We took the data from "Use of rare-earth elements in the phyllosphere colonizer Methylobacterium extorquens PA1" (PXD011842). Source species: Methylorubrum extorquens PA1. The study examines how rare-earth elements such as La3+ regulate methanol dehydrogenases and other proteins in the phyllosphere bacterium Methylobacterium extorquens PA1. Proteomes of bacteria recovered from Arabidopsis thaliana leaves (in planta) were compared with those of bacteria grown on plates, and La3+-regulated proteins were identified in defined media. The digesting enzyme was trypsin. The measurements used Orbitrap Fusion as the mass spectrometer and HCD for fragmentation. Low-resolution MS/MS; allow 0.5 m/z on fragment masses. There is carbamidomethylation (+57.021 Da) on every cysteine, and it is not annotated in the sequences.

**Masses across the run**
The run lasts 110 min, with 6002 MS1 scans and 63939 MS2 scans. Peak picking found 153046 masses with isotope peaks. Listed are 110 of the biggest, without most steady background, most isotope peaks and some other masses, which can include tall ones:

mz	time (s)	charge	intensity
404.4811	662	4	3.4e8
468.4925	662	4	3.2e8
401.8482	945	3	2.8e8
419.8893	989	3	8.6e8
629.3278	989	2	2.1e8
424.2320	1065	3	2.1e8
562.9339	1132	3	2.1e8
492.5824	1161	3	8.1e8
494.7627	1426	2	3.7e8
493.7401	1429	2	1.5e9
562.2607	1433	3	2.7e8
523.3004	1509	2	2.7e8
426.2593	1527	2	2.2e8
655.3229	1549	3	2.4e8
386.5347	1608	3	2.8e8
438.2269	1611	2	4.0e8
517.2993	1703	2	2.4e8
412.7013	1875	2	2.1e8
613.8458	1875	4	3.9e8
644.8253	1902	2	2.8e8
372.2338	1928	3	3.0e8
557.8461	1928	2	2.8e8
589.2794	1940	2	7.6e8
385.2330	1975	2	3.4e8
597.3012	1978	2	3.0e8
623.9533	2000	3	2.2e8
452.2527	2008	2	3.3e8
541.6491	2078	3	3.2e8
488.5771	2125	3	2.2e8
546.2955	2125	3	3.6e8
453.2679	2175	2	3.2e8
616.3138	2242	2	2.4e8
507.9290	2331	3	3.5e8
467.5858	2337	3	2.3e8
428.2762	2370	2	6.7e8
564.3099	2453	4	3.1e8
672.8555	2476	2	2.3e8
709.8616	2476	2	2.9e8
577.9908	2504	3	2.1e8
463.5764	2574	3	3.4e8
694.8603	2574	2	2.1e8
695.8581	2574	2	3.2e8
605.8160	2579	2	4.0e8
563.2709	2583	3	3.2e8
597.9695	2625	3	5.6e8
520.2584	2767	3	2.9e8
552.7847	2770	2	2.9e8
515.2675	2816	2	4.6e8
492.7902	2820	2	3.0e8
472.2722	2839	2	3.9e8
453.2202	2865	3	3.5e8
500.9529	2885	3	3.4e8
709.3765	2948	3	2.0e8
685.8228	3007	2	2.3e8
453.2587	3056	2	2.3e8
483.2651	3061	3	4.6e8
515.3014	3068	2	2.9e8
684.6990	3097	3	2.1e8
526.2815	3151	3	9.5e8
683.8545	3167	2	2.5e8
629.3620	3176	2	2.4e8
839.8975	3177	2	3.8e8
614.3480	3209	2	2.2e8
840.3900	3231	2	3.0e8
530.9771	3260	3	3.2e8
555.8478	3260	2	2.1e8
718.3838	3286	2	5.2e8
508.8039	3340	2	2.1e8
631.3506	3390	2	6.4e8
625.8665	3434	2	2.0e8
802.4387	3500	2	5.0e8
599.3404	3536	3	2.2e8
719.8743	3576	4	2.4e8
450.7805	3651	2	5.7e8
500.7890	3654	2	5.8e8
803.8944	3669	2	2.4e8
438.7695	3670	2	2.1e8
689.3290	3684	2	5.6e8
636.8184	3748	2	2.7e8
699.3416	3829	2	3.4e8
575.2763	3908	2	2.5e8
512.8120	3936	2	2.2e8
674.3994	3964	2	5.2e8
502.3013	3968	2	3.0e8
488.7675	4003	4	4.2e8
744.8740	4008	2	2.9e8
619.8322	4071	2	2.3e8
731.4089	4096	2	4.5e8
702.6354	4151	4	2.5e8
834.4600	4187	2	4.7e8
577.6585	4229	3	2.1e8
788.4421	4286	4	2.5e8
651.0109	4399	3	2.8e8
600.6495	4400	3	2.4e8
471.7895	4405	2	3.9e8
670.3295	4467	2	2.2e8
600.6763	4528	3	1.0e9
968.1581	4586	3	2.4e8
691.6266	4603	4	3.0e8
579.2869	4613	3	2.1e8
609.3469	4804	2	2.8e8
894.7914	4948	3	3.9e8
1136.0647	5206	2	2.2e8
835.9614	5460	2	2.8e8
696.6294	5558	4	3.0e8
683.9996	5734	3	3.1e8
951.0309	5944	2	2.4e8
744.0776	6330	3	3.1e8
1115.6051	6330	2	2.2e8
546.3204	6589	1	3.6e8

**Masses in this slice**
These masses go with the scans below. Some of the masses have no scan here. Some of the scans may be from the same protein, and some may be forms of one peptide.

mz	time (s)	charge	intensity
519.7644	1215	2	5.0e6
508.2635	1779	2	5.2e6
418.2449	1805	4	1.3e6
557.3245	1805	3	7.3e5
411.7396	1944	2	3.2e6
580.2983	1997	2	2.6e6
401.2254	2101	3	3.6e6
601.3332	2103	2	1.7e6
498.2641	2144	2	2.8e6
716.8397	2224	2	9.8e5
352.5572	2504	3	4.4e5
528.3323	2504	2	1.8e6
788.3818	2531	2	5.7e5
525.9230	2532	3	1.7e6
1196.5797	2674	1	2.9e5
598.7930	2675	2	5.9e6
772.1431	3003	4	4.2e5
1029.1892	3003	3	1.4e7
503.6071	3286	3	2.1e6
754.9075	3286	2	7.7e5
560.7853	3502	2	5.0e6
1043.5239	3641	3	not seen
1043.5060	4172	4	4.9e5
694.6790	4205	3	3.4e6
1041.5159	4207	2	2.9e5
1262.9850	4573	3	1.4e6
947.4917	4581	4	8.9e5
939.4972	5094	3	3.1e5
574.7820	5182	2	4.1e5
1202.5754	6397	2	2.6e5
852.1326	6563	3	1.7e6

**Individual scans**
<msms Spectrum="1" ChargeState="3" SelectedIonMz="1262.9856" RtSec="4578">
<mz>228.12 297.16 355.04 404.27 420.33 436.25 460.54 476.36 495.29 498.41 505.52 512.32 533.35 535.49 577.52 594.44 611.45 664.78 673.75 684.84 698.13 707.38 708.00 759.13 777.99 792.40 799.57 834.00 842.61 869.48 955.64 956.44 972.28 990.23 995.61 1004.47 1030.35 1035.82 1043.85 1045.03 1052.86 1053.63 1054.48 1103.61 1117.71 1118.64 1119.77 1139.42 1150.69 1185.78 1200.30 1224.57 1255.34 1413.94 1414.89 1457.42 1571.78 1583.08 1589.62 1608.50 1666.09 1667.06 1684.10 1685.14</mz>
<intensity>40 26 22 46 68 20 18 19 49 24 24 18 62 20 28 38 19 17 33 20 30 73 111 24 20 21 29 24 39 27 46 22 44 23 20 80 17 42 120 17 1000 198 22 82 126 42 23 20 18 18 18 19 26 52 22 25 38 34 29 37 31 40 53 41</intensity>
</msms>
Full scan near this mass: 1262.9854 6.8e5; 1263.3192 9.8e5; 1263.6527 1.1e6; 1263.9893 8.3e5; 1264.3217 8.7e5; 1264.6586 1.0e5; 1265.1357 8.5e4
Ranking:
- VQQALAYTSEHLQLTPPPQIGTPAQPTPASEMGTVK: highly likely, 90%
Protein: Probable malate:quinone oxidoreductase (mqo, A0A2N9AV24, Methylorubrum extorquens)
Peak labels: 228.12 -> b2, 404.27 -> y4, 535.49 -> y5, 594.44 -> b6-NH3, 611.45 -> b6, 842.61 -> b15++, 955.64 -> y19++, 1004.47 -> y20++, 1043.85 -> y21-H2O++ or b19-NH3++, 1052.86 -> y21++, 1117.71 -> y11, 1118.64 -> y11 isotope, 1413.94 -> y14, 1414.89 -> y14 isotope, 1571.78 -> y16, 1583.08 -> b14, 1666.09 -> b15-H2O, 1684.10 -> b15

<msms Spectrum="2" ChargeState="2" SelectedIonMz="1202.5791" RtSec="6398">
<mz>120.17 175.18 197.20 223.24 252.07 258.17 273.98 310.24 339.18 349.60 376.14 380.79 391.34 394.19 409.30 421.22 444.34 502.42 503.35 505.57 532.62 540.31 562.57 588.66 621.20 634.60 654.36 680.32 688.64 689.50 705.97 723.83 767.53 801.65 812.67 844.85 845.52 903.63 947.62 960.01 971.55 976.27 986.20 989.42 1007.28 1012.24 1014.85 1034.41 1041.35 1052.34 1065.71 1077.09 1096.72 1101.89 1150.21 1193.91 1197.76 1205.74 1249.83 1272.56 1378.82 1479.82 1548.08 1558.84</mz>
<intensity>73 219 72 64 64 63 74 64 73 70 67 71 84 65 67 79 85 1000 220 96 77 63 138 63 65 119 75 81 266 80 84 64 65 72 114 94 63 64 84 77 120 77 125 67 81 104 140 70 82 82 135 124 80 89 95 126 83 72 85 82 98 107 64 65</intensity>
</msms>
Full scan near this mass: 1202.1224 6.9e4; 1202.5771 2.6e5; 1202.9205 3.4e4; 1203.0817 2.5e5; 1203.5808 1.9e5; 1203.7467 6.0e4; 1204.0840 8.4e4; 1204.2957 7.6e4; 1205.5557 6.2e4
Ranking:
- EGSYFDLLTSTTTSNVWPMVR: highly likely, 90%
Protein: Probable malate:quinone oxidoreductase (mqo, A0A2N9AV24, Methylorubrum extorquens)
Peak labels: 120.17 -> Imm-F, 175.18 -> y1, 409.30 -> a4, 502.42 -> y4, 503.35 -> y4 isotope, 688.64 -> y5, 689.50 -> y5 isotope, 971.55 -> y8-NH3, 1193.91 -> prec-H2O++, 1378.82 -> y12, 1479.82 -> y13

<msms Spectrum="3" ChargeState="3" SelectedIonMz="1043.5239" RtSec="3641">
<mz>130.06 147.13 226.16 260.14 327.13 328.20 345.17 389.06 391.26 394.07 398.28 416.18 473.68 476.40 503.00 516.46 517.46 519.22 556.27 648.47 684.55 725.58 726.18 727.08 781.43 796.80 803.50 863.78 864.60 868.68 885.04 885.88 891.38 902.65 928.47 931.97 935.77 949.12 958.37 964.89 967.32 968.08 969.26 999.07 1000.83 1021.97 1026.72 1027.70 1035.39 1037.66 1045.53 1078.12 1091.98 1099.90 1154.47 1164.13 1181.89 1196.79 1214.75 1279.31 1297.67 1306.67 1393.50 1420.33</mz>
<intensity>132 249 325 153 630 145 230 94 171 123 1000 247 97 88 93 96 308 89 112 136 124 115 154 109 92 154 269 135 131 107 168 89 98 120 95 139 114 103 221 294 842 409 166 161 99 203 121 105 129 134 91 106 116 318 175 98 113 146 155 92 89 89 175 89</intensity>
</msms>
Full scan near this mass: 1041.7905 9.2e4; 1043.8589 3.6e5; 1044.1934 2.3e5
Ranking:
- (+43.01)-TVTATGQTKPPAPGQTQGDISSVSQEQMLK: about even, 40%
Protein: Uncharacterized protein (KEC54_12430, A0AAX3WN68, Methylorubrum extorquens), if the peptide is right
Peak labels: 130.06 -> y1-NH3, 147.13 -> y1, 226.16 -> b2-H2O, 260.14 -> y2, 327.13 -> b3-H2O, 345.17 -> b3, 391.26 -> y3, 398.28 -> b4-H2O, 416.18 -> b4, 517.46 -> b5, 519.22 -> y4, 556.27 -> b6-H2O, 648.47 -> y5, 781.43 -> b16-H2O++, 803.50 -> b8, 967.32 -> y18++, 1037.66 -> prec-H2O+++, 1099.90 -> y21++, 1196.79 -> b12, 1306.67 -> y25++

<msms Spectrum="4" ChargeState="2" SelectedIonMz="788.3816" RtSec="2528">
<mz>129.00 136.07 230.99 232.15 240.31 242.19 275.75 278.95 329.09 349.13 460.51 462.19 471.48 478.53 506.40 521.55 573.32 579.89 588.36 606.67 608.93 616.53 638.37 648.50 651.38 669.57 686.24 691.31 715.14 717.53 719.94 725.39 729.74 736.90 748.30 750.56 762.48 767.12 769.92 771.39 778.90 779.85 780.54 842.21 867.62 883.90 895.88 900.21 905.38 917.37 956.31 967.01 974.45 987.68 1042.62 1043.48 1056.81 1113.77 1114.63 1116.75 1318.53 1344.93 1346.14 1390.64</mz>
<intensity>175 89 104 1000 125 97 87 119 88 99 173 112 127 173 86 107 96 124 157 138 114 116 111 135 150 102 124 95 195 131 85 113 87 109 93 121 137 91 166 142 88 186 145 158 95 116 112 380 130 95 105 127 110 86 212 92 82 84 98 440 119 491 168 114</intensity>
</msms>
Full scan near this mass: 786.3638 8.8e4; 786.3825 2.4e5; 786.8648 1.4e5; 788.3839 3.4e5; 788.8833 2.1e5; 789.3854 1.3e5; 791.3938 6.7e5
Ranking:
- RGMDESQIAAVADGR: almost certain, 99%
Protein: S49 family peptidase (BK022_08455, A0A1S1P7E6, Methylorubrum extorquens)
Peak labels: 232.15 -> y2, 460.51 -> b4, 588.36 -> y6, 616.53 -> y12++, 648.50 -> a6, 900.21 -> y9, 917.37 -> b8, 987.68 -> y10, 1042.62 -> b10-NH3, 1043.48 -> b10-NH3 isotope, 1116.75 -> y11, 1344.93 -> b13

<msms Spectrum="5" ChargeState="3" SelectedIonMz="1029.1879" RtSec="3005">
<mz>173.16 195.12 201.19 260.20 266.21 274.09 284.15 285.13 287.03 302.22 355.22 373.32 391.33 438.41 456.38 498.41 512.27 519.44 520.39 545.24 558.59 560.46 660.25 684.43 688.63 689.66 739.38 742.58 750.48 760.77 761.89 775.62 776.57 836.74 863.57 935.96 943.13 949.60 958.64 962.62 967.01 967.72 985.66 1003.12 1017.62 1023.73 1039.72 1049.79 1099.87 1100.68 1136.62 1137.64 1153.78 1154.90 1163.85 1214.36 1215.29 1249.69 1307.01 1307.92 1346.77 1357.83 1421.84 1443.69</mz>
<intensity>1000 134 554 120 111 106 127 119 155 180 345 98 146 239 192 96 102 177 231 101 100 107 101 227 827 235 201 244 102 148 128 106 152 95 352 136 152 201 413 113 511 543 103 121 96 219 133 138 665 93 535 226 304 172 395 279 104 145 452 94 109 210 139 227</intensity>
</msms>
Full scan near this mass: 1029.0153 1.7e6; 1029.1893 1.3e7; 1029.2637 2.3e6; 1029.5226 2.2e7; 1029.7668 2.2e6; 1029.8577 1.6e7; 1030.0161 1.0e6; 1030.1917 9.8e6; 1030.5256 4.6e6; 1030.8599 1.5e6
Ranking:
- TVTATGQTKPPAPGQTQGDISSVSQEQMLK: almost certain, 99%
Protein: Uncharacterized protein (KEC54_12430, A0AAX3WN68, Methylorubrum extorquens)
Peak labels: 173.16 -> a2, 201.19 -> b2, 260.20 -> y2, 284.15 -> b3-H2O, 302.22 -> b3, 355.22 -> b4-H2O, 373.32 -> b4, 391.33 -> y3, 456.38 -> b5-H2O, 519.44 -> y4, 775.62 -> y14++, 776.57 -> y6, 863.57 -> y7, 962.62 -> y8, 967.01 -> y18++, 985.66 -> b10, 1049.79 -> y9, 1099.87 -> y21++, 1136.62 -> y10, 1137.64 -> y10 isotope, 1153.78 -> b12, 1154.90 -> b12 isotope, 1163.85 -> y22++, 1214.36 -> y23++, 1249.69 -> y11, 1307.01 -> y25++, 1346.77 -> y12-H2O, 1421.84 -> y13, 1443.69 -> y28++

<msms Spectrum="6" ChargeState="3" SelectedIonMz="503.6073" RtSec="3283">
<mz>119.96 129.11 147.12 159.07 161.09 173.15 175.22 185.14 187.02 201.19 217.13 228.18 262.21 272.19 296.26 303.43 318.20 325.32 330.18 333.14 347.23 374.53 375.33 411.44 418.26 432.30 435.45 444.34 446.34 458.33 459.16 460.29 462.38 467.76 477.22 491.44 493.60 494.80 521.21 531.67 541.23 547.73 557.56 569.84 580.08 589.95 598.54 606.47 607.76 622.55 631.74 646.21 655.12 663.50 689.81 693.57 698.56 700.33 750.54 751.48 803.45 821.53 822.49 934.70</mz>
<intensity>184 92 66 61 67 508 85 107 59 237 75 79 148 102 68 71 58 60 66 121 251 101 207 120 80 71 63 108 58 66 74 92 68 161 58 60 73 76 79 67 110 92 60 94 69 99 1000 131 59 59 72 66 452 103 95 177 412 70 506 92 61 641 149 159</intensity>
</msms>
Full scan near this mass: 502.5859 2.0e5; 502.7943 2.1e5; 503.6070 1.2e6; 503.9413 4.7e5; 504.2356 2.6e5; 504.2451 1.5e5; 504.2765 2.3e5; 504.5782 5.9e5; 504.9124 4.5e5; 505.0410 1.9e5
Ranking:
- ISIGGFIAGSDSTRK: almost certain, 99%
Protein: S49 family peptidase (BK022_08455, A0A1S1P7E6, Methylorubrum extorquens)
Peak labels: 147.12 -> y1, 173.15 -> a2, 201.19 -> b2, 296.26 -> b3-H2O, 303.43 -> y2, 347.23 -> y6++, 411.44 -> y8++, 467.76 -> y9++, 491.44 -> y4, 541.23 -> y10++, 569.84 -> y11++, 598.54 -> y12++, 606.47 -> y5, 655.12 -> y13++, 693.57 -> y6, 698.56 -> y14++, 750.54 -> y7, 751.48 -> y7 isotope, 821.53 -> y8, 822.49 -> y8 isotope, 934.70 -> y9

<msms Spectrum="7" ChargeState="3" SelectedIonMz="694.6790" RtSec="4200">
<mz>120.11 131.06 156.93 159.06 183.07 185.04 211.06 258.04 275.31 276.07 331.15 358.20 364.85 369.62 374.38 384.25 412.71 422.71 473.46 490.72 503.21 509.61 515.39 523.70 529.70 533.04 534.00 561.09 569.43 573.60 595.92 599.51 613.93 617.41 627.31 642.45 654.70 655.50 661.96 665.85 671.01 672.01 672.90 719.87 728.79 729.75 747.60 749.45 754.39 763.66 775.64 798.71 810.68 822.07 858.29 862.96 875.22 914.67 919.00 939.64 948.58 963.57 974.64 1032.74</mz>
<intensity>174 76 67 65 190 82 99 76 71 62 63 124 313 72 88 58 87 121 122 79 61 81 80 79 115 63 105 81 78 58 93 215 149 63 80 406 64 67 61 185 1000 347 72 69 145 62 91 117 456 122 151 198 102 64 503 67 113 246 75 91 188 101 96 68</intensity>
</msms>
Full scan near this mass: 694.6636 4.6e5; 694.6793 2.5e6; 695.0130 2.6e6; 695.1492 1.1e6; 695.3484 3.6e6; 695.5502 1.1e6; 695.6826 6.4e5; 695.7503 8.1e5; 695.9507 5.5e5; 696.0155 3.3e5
Ranking:
- ASPLFAGMEFSTDPEQVKK: highly likely, 90%
Protein: Probable malate:quinone oxidoreductase (mqo, A0A2N9AV24, Methylorubrum extorquens)
Peak labels: 120.11 -> Imm-F, 131.06 -> a2, 159.06 -> b2, 275.31 -> y2, 364.85 -> y6++, 374.38 -> y3, 642.45 -> y17+++, 671.01 -> y18+++, 719.87 -> y12++

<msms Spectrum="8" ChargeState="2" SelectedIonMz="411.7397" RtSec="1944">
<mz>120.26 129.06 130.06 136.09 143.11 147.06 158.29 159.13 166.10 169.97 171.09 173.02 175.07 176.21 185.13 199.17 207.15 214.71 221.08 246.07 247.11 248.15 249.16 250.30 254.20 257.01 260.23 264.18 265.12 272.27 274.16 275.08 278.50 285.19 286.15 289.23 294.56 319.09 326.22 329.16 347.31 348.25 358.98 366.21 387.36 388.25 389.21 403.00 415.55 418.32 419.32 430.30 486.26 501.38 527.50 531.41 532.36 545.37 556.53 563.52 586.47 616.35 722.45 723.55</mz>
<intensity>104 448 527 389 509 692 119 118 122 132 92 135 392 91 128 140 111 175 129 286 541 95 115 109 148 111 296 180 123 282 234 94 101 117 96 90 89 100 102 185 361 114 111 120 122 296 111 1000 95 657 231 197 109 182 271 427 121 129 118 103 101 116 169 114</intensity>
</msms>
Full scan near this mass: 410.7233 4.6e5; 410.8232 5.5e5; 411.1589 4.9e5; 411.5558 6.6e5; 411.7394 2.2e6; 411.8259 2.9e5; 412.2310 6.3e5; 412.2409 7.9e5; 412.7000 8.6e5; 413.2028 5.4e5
Ranking:
- QYIASLK: almost certain, 99%
Protein: Probable malate:quinone oxidoreductase (mqo, A0A2N9AV24, Methylorubrum extorquens)
Peak labels: 129.06 -> y1-H2O, 136.09 -> Imm-Y, 147.06 -> y1, 260.23 -> y2, 264.18 -> a2, 274.16 -> b2-H2O, 347.31 -> y3, 388.25 -> b3-NH3, 389.21 -> b3-NH3 isotope, 403.00 -> prec-H2O++, 418.32 -> y4, 419.32 -> y4 isotope, 531.41 -> y5, 532.36 -> y5 isotope

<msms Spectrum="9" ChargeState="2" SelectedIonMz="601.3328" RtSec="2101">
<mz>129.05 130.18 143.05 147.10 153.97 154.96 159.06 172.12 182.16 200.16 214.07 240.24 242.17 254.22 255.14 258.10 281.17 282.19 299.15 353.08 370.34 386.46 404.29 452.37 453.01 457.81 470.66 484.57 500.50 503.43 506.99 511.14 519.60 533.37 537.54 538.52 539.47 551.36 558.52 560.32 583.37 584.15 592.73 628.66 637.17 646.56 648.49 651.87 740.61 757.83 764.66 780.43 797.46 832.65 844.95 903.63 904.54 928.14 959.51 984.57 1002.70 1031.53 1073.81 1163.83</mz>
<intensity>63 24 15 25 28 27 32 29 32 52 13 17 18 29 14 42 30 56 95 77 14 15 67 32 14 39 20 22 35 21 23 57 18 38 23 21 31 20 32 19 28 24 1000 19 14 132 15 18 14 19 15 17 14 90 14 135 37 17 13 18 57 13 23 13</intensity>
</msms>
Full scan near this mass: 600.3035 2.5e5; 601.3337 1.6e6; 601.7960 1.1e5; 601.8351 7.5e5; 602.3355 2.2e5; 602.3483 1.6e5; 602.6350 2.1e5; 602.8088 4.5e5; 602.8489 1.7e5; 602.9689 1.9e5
Ranking:
- QAVAWLEKEK: almost certain, 99%
Protein: S49 family peptidase (BK022_08455, A0A1S1P7E6, Methylorubrum extorquens)
Peak labels: 147.10 -> y1, 159.06 -> Imm-W, 172.12 -> a2, 182.16 -> b2-H2O, 200.16 -> b2, 281.17 -> b3-H2O, 282.19 -> b3-NH3, 299.15 -> b3, 404.29 -> y3, 452.37 -> y7++, 533.37 -> y4, 537.54 -> y9++, 539.47 -> b5-NH3, 592.73 -> prec-H2O++, 646.56 -> y5, 832.65 -> y6, 903.63 -> y7, 904.54 -> y7 isotope, 1002.70 -> y8, 1073.81 -> y9

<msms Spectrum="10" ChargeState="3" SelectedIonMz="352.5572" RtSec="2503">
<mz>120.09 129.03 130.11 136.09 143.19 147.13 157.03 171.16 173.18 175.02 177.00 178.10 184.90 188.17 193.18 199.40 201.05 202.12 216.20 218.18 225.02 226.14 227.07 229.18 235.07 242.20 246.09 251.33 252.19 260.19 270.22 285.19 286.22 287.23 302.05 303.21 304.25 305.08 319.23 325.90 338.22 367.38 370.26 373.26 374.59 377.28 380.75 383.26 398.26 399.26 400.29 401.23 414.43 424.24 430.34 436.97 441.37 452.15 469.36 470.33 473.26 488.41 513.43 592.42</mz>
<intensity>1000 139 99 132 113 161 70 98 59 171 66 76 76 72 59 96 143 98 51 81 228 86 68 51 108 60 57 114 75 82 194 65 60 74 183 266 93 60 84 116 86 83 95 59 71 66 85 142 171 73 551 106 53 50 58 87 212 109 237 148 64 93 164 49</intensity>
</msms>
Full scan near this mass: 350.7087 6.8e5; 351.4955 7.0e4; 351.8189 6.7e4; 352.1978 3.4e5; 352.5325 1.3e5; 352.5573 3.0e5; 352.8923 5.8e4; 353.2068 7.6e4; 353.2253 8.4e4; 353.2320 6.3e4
Ranking:
- RLQAVDLIK: almost certain, 99%
Protein: 3-methyl-2-oxobutanoate hydroxymethyltransferase (panB, A9W3L5, Methylorubrum extorquens)
Peak labels: 129.03 -> y1-H2O or a1, 147.13 -> y1, 235.07 -> b4++, 260.19 -> y2, 270.22 -> b2, 370.26 -> a3, 373.26 -> y3, 398.26 -> b3, 469.36 -> b4, 488.41 -> y4

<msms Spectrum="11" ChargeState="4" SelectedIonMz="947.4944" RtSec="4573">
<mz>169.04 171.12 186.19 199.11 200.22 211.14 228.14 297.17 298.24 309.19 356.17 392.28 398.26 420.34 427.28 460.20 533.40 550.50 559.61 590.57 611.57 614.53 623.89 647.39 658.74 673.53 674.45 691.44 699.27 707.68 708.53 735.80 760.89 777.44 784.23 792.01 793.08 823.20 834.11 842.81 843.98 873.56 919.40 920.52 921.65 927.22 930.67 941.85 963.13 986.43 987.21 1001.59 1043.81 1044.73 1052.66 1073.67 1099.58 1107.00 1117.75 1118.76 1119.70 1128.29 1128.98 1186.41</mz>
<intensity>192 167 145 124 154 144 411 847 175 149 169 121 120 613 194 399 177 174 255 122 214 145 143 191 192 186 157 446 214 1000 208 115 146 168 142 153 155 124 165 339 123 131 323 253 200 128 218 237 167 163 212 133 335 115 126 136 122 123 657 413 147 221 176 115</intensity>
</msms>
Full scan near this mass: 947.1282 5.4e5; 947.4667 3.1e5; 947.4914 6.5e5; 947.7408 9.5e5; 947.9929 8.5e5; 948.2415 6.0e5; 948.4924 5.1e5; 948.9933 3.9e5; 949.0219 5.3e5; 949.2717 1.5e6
Same neutral mass as scan 1, at another charge and at about the same time. The peaks in common include that scan's b2, b6 and y11.
Ranking:
- VQQALAYTSEHLQLTPPPQIGTPAQPTPASEMGTVK: highly likely, 90%
Protein: Probable malate:quinone oxidoreductase (mqo, A0A2N9AV24, Methylorubrum extorquens)
Peak labels: 200.22 -> a2, 211.14 -> b2-NH3, 228.14 -> b2, 356.17 -> b3, 427.28 -> b4, 460.20 -> y9++, 559.61 -> y11++, 611.57 -> b6, 647.39 -> y6-NH3, 707.68 -> y14++, 792.01 -> b14++, 842.81 -> b15++ or y17++, 919.40 -> y9, 1099.58 -> y11-H2O or b20-H2O++, 1117.75 -> y11, 1118.76 -> y11 isotope, 1128.29 -> b21-H2O++

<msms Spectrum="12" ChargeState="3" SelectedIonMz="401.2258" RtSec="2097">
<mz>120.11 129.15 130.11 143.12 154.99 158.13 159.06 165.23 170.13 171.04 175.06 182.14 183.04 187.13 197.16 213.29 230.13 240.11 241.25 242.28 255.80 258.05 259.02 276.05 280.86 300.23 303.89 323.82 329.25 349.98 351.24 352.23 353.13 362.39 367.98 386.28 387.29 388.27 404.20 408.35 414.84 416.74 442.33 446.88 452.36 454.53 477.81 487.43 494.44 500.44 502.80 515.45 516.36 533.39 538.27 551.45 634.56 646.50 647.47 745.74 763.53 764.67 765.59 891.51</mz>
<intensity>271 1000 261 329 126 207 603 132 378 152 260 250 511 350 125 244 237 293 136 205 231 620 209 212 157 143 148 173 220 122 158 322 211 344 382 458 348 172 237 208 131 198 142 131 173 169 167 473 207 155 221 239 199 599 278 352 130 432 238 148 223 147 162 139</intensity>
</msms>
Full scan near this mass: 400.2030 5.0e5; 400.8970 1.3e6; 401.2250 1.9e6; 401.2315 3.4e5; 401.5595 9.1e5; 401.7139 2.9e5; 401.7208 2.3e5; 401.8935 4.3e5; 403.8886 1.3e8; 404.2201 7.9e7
Same neutral mass as scan 9, at another charge and at about the same time. The peaks in common include scan 9's y3, y4, y5 and y7++.
Ranking:
- QAVAWLEKEK: almost certain, 99%
Protein: S49 family peptidase (BK022_08455, A0A1S1P7E6, Methylorubrum extorquens)
Peak labels: 129.15 -> y1-H2O, 159.06 -> Imm-W, 182.14 -> b2-H2O, 183.04 -> b2-NH3, 276.05 -> y2, 323.82 -> y5++, 352.23 -> b4-H2O, 404.20 -> y3, 416.74 -> y6++, 452.36 -> y7++, 533.39 -> y4, 646.50 -> y5, 647.47 -> y5 isotope

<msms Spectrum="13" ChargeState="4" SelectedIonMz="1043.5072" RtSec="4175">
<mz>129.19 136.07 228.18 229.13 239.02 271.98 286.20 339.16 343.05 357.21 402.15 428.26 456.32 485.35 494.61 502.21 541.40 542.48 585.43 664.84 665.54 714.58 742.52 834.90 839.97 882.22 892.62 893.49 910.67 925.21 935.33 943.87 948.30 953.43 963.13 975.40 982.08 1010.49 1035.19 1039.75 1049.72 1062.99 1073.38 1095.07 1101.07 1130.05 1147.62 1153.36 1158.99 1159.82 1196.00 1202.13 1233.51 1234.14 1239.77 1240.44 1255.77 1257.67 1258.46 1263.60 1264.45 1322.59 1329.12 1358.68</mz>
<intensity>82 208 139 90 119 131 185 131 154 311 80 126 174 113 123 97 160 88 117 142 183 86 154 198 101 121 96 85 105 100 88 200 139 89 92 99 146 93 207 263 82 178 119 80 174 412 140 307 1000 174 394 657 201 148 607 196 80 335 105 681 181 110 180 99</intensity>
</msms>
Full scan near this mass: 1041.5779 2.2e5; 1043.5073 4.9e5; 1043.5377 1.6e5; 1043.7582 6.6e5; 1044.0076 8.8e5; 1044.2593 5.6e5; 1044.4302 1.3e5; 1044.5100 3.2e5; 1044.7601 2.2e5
Ranking:
- LDGVALESSNGWNNAGTGHSALAELNYTPEDSKGNVQINK: highly likely, 90%
Protein: Probable malate:quinone oxidoreductase (mqo, A0A2N9AV24, Methylorubrum extorquens)
Peak labels: 129.19 -> y1-H2O, 136.07 -> Imm-Y, 286.20 -> b3, 357.21 -> y3-NH3 or a4, 456.32 -> b5, 494.61 -> y9++, 502.21 -> y4, 541.40 -> a6, 910.67 -> y16++, 943.87 -> y27+++, 1153.36 -> b34+++, 1158.99 -> y33+++, 1233.51 -> b25++ or y35-H2O+++, 1322.59 -> y25++

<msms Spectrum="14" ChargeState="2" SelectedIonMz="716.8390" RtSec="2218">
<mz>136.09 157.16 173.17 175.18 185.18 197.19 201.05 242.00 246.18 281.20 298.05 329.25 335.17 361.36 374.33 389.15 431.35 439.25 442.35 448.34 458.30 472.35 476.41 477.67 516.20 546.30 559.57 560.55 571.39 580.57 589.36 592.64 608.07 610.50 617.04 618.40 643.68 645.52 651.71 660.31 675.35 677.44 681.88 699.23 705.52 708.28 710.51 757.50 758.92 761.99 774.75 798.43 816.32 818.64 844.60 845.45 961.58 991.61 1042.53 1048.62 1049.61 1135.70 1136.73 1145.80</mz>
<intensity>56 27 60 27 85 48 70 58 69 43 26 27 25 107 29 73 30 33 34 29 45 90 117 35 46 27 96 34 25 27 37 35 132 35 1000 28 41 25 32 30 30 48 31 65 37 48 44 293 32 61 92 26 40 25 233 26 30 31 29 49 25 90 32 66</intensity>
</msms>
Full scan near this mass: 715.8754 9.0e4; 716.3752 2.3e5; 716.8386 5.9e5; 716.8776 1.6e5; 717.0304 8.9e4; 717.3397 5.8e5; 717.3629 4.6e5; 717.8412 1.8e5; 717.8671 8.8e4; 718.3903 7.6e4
Ranking:
- AEPSGFSPTSPEAR: almost certain, 99%
Protein: S49 family peptidase (BK022_08455, A0A1S1P7E6, Methylorubrum extorquens)
Peak labels: 157.16 -> y1-H2O, 173.17 -> a2, 175.18 -> y1, 201.05 -> b2, 246.18 -> y2, 442.35 -> b5, 472.35 -> y4, 559.57 -> y5 or y11-H2O++, 571.39 -> b6-H2O, 589.36 -> b6, 608.07 -> y12-H2O++, 617.04 -> y12++, 660.31 -> y6, 757.50 -> y7, 844.60 -> y8, 845.45 -> y8 isotope, 961.58 -> b10, 991.61 -> y9, 1048.62 -> y10, 1049.61 -> y10 isotope, 1135.70 -> y11, 1136.73 -> y11 isotope

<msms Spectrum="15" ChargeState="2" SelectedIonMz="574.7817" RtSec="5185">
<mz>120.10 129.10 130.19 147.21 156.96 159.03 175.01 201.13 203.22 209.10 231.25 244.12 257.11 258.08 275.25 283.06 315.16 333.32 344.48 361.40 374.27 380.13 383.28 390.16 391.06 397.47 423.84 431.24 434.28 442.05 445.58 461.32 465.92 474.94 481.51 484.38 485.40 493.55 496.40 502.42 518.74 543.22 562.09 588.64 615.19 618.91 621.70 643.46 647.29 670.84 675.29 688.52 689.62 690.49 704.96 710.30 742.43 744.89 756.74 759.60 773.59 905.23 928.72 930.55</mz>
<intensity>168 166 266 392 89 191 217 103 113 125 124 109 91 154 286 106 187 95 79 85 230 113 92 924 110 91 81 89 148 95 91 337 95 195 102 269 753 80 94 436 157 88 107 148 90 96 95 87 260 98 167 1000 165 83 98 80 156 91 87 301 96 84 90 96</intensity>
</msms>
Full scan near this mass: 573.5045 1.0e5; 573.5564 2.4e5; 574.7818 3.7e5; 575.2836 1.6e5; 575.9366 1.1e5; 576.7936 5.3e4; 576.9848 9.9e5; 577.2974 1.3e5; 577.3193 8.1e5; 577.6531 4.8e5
Ranking:
- (-17.03)-QFMAWQVQK: almost certain, 99%
Protein: Probable malate:quinone oxidoreductase (mqo, A0A2N9AV24, Methylorubrum extorquens)
Peak labels: 120.10 -> Imm-F, 129.10 -> y1-H2O, 130.19 -> y1-NH3, 147.21 -> y1, 159.03 -> Imm-W, 231.25 -> a2, 275.25 -> y2, 344.48 -> y5++, 374.27 -> y3, 390.16 -> b3, 391.06 -> b3 isotope, 461.32 -> b4, 485.40 -> y4-NH3, 502.42 -> y4, 647.29 -> b5, 688.52 -> y5, 689.62 -> y5 isotope, 759.60 -> y6

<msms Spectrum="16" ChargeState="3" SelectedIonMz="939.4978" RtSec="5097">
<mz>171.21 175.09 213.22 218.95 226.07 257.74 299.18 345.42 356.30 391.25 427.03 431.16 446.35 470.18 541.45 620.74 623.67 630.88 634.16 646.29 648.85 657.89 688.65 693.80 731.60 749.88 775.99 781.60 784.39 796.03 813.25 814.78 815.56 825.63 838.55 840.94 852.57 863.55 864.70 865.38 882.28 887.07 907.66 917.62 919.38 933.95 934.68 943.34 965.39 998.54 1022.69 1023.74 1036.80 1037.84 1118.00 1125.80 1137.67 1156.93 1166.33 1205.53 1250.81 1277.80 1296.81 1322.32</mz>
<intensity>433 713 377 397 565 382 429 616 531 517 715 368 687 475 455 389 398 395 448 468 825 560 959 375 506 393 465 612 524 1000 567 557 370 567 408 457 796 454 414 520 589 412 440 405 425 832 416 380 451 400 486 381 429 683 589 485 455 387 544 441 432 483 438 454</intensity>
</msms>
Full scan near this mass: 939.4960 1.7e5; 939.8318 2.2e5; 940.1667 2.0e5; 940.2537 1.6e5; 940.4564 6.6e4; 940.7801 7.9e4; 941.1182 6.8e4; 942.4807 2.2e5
Ranking:
- KPMVAFVDGTAASGAYITAIAADHIVAR: highly likely, 90%
Protein: S49 family peptidase (BK022_08455, A0A1S1P7E6, Methylorubrum extorquens)
Peak labels: 175.09 -> y1, 345.42 -> y3, 781.60 -> y7, 852.57 -> y8, 933.95 -> prec-H2O+++, 965.39 -> y20++, 1022.69 -> y21++, 1036.80 -> y10, 1137.67 -> y11, 1250.81 -> y12

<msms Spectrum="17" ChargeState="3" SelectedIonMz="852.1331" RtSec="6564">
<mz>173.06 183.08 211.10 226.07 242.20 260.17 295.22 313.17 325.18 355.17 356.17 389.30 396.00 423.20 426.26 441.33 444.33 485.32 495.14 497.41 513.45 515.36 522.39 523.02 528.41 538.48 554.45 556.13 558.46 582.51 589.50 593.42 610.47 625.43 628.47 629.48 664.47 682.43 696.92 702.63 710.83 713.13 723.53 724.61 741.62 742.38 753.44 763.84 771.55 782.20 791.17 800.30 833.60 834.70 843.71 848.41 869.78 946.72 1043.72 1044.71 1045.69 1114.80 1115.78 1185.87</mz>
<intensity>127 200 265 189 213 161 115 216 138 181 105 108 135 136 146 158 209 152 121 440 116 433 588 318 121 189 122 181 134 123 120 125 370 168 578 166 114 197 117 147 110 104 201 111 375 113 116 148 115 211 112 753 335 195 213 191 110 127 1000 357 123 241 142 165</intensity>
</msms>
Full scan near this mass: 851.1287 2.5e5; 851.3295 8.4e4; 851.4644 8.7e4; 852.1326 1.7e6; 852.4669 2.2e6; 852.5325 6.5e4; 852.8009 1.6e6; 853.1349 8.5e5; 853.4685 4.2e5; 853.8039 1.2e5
Ranking:
- DGSIAALLGASPGASTAAPIMLTVLEK: almost certain, 99%
Protein: Probable malate:quinone oxidoreductase (mqo, A0A2N9AV24, Methylorubrum extorquens)
Peak labels: 173.06 -> b2, 242.20 -> b3-H2O, 260.17 -> b3, 389.30 -> y3, 426.26 -> b5-H2O, 444.33 -> b5, 497.41 -> b6-H2O, 515.36 -> b6, 522.39 -> y9++, 556.13 -> b13++, 582.51 -> b14-H2O++, 589.50 -> y5, 593.42 -> y11++, 610.47 -> b7-H2O, 628.47 -> b7, 629.48 -> b7 isotope, 702.63 -> y6, 741.62 -> b8, 791.17 -> y16-H2O++, 800.30 -> y16++, 833.60 -> y7, 834.70 -> y7 isotope, 843.71 -> y17++, 946.72 -> y8, 1043.72 -> y9, 1044.71 -> y9 isotope, 1114.80 -> y10, 1115.78 -> y10 isotope, 1185.87 -> y11

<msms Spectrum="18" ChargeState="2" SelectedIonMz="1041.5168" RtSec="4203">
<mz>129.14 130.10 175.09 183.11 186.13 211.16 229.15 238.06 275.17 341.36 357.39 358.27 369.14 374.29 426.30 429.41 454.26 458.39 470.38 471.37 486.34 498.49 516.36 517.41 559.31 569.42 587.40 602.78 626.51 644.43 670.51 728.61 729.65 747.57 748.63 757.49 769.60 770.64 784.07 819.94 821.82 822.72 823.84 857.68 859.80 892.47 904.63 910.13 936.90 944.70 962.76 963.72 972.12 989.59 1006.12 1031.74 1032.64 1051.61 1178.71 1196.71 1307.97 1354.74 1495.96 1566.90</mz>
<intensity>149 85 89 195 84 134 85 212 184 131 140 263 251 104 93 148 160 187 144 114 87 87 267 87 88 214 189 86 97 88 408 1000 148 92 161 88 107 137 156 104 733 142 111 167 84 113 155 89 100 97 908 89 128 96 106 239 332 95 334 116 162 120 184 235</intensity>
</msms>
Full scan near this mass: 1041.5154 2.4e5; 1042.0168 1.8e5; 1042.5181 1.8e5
Ranking:
- ASPLFAGMEFSTDPEQVKK: almost certain, 99%
Protein: Probable malate:quinone oxidoreductase (mqo, A0A2N9AV24, Methylorubrum extorquens)
Peak labels: 275.17 -> y2, 341.36 -> a4, 357.39 -> y3-NH3, 369.14 -> b4, 374.29 -> y3, 498.49 -> b5-H2O, 516.36 -> b5, 517.41 -> b5 isotope, 559.31 -> a6, 569.42 -> b6-H2O, 587.40 -> b6, 626.51 -> b7-H2O, 644.43 -> b7, 728.61 -> y6, 729.65 -> y6 isotope, 747.57 -> a8, 748.63 -> y13++, 757.49 -> b8-H2O, 784.07 -> y14++, 857.68 -> y15++, 904.63 -> b9, 944.70 -> y8, 962.76 -> y17++, 1006.12 -> y18++, 1031.74 -> y9, 1032.64 -> prec-H2O++, 1051.61 -> b10, 1178.71 -> y10, 1307.97 -> y11, 1354.74 -> b13, 1495.96 -> y13, 1566.90 -> y14

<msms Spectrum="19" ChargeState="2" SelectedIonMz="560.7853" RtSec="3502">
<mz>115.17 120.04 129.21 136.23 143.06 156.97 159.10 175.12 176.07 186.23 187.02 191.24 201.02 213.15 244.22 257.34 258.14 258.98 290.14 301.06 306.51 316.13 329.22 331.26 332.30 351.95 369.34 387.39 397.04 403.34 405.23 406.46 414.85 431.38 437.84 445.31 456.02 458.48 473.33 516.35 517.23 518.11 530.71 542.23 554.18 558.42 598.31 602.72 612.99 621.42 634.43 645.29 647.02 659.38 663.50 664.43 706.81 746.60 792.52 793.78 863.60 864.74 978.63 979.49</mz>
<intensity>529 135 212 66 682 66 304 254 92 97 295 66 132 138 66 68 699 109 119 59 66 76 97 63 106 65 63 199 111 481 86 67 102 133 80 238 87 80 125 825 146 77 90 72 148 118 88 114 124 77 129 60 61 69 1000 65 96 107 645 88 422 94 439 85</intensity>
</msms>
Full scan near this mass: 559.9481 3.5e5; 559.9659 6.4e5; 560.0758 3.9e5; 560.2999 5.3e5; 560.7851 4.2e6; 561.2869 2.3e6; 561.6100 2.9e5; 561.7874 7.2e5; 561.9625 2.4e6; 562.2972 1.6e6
Ranking:
- AADAEFLIDR: almost certain, 99%
Protein: S49 family peptidase (BK022_08455, A0A1S1P7E6, Methylorubrum extorquens)
Peak labels: 115.17 -> a2, 120.04 -> Imm-F, 143.06 -> b2, 175.12 -> y1, 258.14 -> b3, 290.14 -> y2, 301.06 -> a4, 329.22 -> b4, 332.30 -> y5++, 397.04 -> y6++, 403.34 -> y3, 458.48 -> b5, 516.35 -> y4, 517.23 -> y4 isotope, 645.29 -> y5-H2O, 663.50 -> y5, 664.43 -> y5 isotope, 792.52 -> y6, 863.60 -> y7, 864.74 -> y7 isotope, 978.63 -> y8, 979.49 -> y8 isotope

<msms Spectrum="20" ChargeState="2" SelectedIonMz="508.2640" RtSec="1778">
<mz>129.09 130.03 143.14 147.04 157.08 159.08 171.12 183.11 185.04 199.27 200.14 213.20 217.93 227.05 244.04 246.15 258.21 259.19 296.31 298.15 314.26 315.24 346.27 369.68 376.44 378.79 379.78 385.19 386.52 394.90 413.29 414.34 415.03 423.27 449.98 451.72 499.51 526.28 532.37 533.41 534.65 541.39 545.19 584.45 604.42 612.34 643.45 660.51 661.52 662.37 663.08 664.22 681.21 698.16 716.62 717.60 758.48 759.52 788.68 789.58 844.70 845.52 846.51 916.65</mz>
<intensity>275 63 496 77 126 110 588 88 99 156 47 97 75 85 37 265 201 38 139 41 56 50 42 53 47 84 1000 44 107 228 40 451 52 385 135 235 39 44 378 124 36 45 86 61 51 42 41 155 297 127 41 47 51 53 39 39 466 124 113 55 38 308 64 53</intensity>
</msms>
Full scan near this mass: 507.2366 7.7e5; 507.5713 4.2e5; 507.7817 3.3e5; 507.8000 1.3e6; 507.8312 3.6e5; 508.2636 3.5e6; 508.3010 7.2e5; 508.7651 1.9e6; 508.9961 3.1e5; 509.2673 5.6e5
Ranking:
- VASPEWQAK: almost certain, 99%
Protein: Probable malate:quinone oxidoreductase (mqo, A0A2N9AV24, Methylorubrum extorquens)
Peak labels: 129.09 -> y1-H2O, 143.14 -> a2, 159.08 -> Imm-W, 171.12 -> b2, 258.21 -> b3, 346.27 -> y3, 379.78 -> y6++, 414.34 -> y7-H2O++, 423.27 -> y7++, 449.98 -> y8-H2O++, 499.51 -> prec-H2O++, 532.37 -> y4, 533.41 -> y4 isotope, 643.45 -> y5-H2O, 661.52 -> y5, 662.37 -> y5 isotope, 758.48 -> y6, 759.52 -> y6 isotope, 845.52 -> y7, 846.51 -> y7 isotope, 916.65 -> y8

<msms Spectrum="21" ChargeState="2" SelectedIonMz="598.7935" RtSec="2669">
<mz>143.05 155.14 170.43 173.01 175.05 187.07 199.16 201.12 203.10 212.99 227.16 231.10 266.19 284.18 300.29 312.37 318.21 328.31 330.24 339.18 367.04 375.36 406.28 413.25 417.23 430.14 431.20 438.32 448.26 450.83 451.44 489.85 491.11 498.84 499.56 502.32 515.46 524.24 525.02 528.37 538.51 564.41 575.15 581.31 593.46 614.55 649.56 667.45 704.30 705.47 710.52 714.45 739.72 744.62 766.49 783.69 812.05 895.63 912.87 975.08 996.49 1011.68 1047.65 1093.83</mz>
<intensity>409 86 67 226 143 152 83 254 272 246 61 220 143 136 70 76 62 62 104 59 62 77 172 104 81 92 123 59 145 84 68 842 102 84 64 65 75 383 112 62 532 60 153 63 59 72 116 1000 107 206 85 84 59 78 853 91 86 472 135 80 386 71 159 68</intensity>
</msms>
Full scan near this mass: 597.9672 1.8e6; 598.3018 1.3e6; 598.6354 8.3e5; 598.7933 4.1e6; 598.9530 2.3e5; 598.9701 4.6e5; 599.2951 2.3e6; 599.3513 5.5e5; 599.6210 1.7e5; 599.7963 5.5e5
Ranking:
- LSTEVESFER: almost certain, 99%
Protein: Probable malate:quinone oxidoreductase (mqo, A0A2N9AV24, Methylorubrum extorquens)
Peak labels: 173.01 -> a2, 175.05 -> y1, 201.12 -> b2, 284.18 -> b3-H2O, 413.25 -> b4-H2O, 431.20 -> b4, 448.26 -> y7++, 451.44 -> y3, 489.85 -> y8-H2O++, 498.84 -> y8++, 502.32 -> a5, 538.51 -> y4, 667.45 -> y5, 766.49 -> y6, 895.63 -> y7, 996.49 -> y8

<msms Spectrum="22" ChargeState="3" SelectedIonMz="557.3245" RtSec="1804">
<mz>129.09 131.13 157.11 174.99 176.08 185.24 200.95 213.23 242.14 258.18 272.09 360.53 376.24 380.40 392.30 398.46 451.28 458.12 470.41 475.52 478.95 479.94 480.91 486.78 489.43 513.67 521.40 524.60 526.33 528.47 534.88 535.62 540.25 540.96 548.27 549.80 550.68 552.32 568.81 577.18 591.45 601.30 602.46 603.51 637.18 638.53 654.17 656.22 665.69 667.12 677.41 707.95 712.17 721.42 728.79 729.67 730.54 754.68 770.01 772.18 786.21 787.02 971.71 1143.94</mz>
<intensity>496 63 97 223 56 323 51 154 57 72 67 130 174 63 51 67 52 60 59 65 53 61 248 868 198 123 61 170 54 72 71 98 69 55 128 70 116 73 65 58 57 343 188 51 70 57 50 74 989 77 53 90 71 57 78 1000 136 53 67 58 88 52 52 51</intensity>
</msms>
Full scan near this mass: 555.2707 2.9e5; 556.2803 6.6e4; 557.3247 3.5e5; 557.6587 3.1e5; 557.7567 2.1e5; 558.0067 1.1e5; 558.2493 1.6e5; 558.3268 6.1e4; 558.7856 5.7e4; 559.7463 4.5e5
Ranking:
- VLKETGAGAIKLEGGAR: almost certain, 99%
Protein: 3-methyl-2-oxobutanoate hydroxymethyltransferase (panB, A9W3L5, Methylorubrum extorquens)
Peak labels: 157.11 -> y1-H2O, 174.99 -> y1, 185.24 -> a2, 213.23 -> b2, 360.53 -> y4, 458.12 -> y9++, 470.41 -> b4, 480.91 -> y15-H2O+++, 486.78 -> y10++ or y15+++, 489.43 -> y5, 524.60 -> y16+++, 534.88 -> b11++, 550.68 -> y12++, 591.45 -> b12++, 601.30 -> y13++, 665.69 -> y14++, 729.67 -> y15++, 786.21 -> y16++, 971.71 -> y10

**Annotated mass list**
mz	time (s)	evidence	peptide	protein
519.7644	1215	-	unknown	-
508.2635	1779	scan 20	VASPEWQAK	mqo
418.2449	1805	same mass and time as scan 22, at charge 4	VLKETGAGAIKLEGGAR	panB
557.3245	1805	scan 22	VLKETGAGAIKLEGGAR	panB
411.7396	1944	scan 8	QYIASLK	mqo
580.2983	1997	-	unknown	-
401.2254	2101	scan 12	QAVAWLEKEK	S49 family peptidase (A0A1S1P7E6)
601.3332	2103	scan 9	QAVAWLEKEK	S49 family peptidase (A0A1S1P7E6)
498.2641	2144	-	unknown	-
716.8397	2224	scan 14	AEPSGFSPTSPEAR	S49 family peptidase (A0A1S1P7E6)
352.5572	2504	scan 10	RLQAVDLIK	panB
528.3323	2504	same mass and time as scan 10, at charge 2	RLQAVDLIK	panB
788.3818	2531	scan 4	RGMDESQIAAVADGR	S49 family peptidase (A0A1S1P7E6)
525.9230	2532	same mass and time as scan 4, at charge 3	RGMDESQIAAVADGR	S49 family peptidase (A0A1S1P7E6)
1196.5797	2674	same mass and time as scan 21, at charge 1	LSTEVESFER	mqo
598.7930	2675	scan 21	LSTEVESFER	mqo
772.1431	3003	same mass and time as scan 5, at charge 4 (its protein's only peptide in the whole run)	TVTATGQTKPPAPGQTQGDISSVSQEQMLK	Uncharacterized protein (A0AAX3WN68) (rests on one peptide)
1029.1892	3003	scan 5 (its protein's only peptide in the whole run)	TVTATGQTKPPAPGQTQGDISSVSQEQMLK	Uncharacterized protein (A0AAX3WN68) (rests on one peptide)
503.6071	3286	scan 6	ISIGGFIAGSDSTRK	S49 family peptidase (A0A1S1P7E6)
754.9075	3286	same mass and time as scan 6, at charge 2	ISIGGFIAGSDSTRK	S49 family peptidase (A0A1S1P7E6)
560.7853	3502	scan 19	AADAEFLIDR	S49 family peptidase (A0A1S1P7E6)
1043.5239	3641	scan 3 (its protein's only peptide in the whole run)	(+43.01)-TVTATGQTKPPAPGQTQGDISSVSQEQMLK (only a guess)	Uncharacterized protein (A0AAX3WN68), if the peptide is right (rests on one peptide)
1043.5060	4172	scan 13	LDGVALESSNGWNNAGTGHSALAELNYTPEDSKGNVQINK	mqo
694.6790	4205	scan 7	ASPLFAGMEFSTDPEQVKK	mqo
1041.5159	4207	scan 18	ASPLFAGMEFSTDPEQVKK	mqo
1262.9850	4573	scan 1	VQQALAYTSEHLQLTPPPQIGTPAQPTPASEMGTVK	mqo
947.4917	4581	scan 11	VQQALAYTSEHLQLTPPPQIGTPAQPTPASEMGTVK	mqo
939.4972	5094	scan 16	KPMVAFVDGTAASGAYITAIAADHIVAR	S49 family peptidase (A0A1S1P7E6)
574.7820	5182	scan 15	(-17.03)-QFMAWQVQK	mqo
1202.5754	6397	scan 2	EGSYFDLLTSTTTSNVWPMVR	mqo
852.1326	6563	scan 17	DGSIAALLGASPGASTAAPIMLTVLEK	mqo

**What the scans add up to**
- Scans 1, 2, 7, 8, 11, 13, 15, 17, 18, 20 and 21: 9 peptides of Probable malate:quinone oxidoreductase (mqo, A0A2N9AV24, Methylorubrum extorquens). These scans cover residues 86-125, 138-146, 183-201, 235-241, 250-259, 375-395, 467-493, 499-507 and 526-561 of its 568 residues.
- Scans 4, 6, 9, 12, 14, 16 and 19: 6 peptides of S49 family peptidase (BK022_08455, A0A1S1P7E6, Methylorubrum extorquens). These scans cover residues 2-11, 58-72, 114-141, 179-192, 214-228 and 249-258 of its 321 residues.
- Scans 10 and 22: 2 peptides of 3-methyl-2-oxobutanoate hydroxymethyltransferase (panB, A9W3L5, Methylorubrum extorquens). These scans cover residues 9-17 and 109-125 of its 274 residues.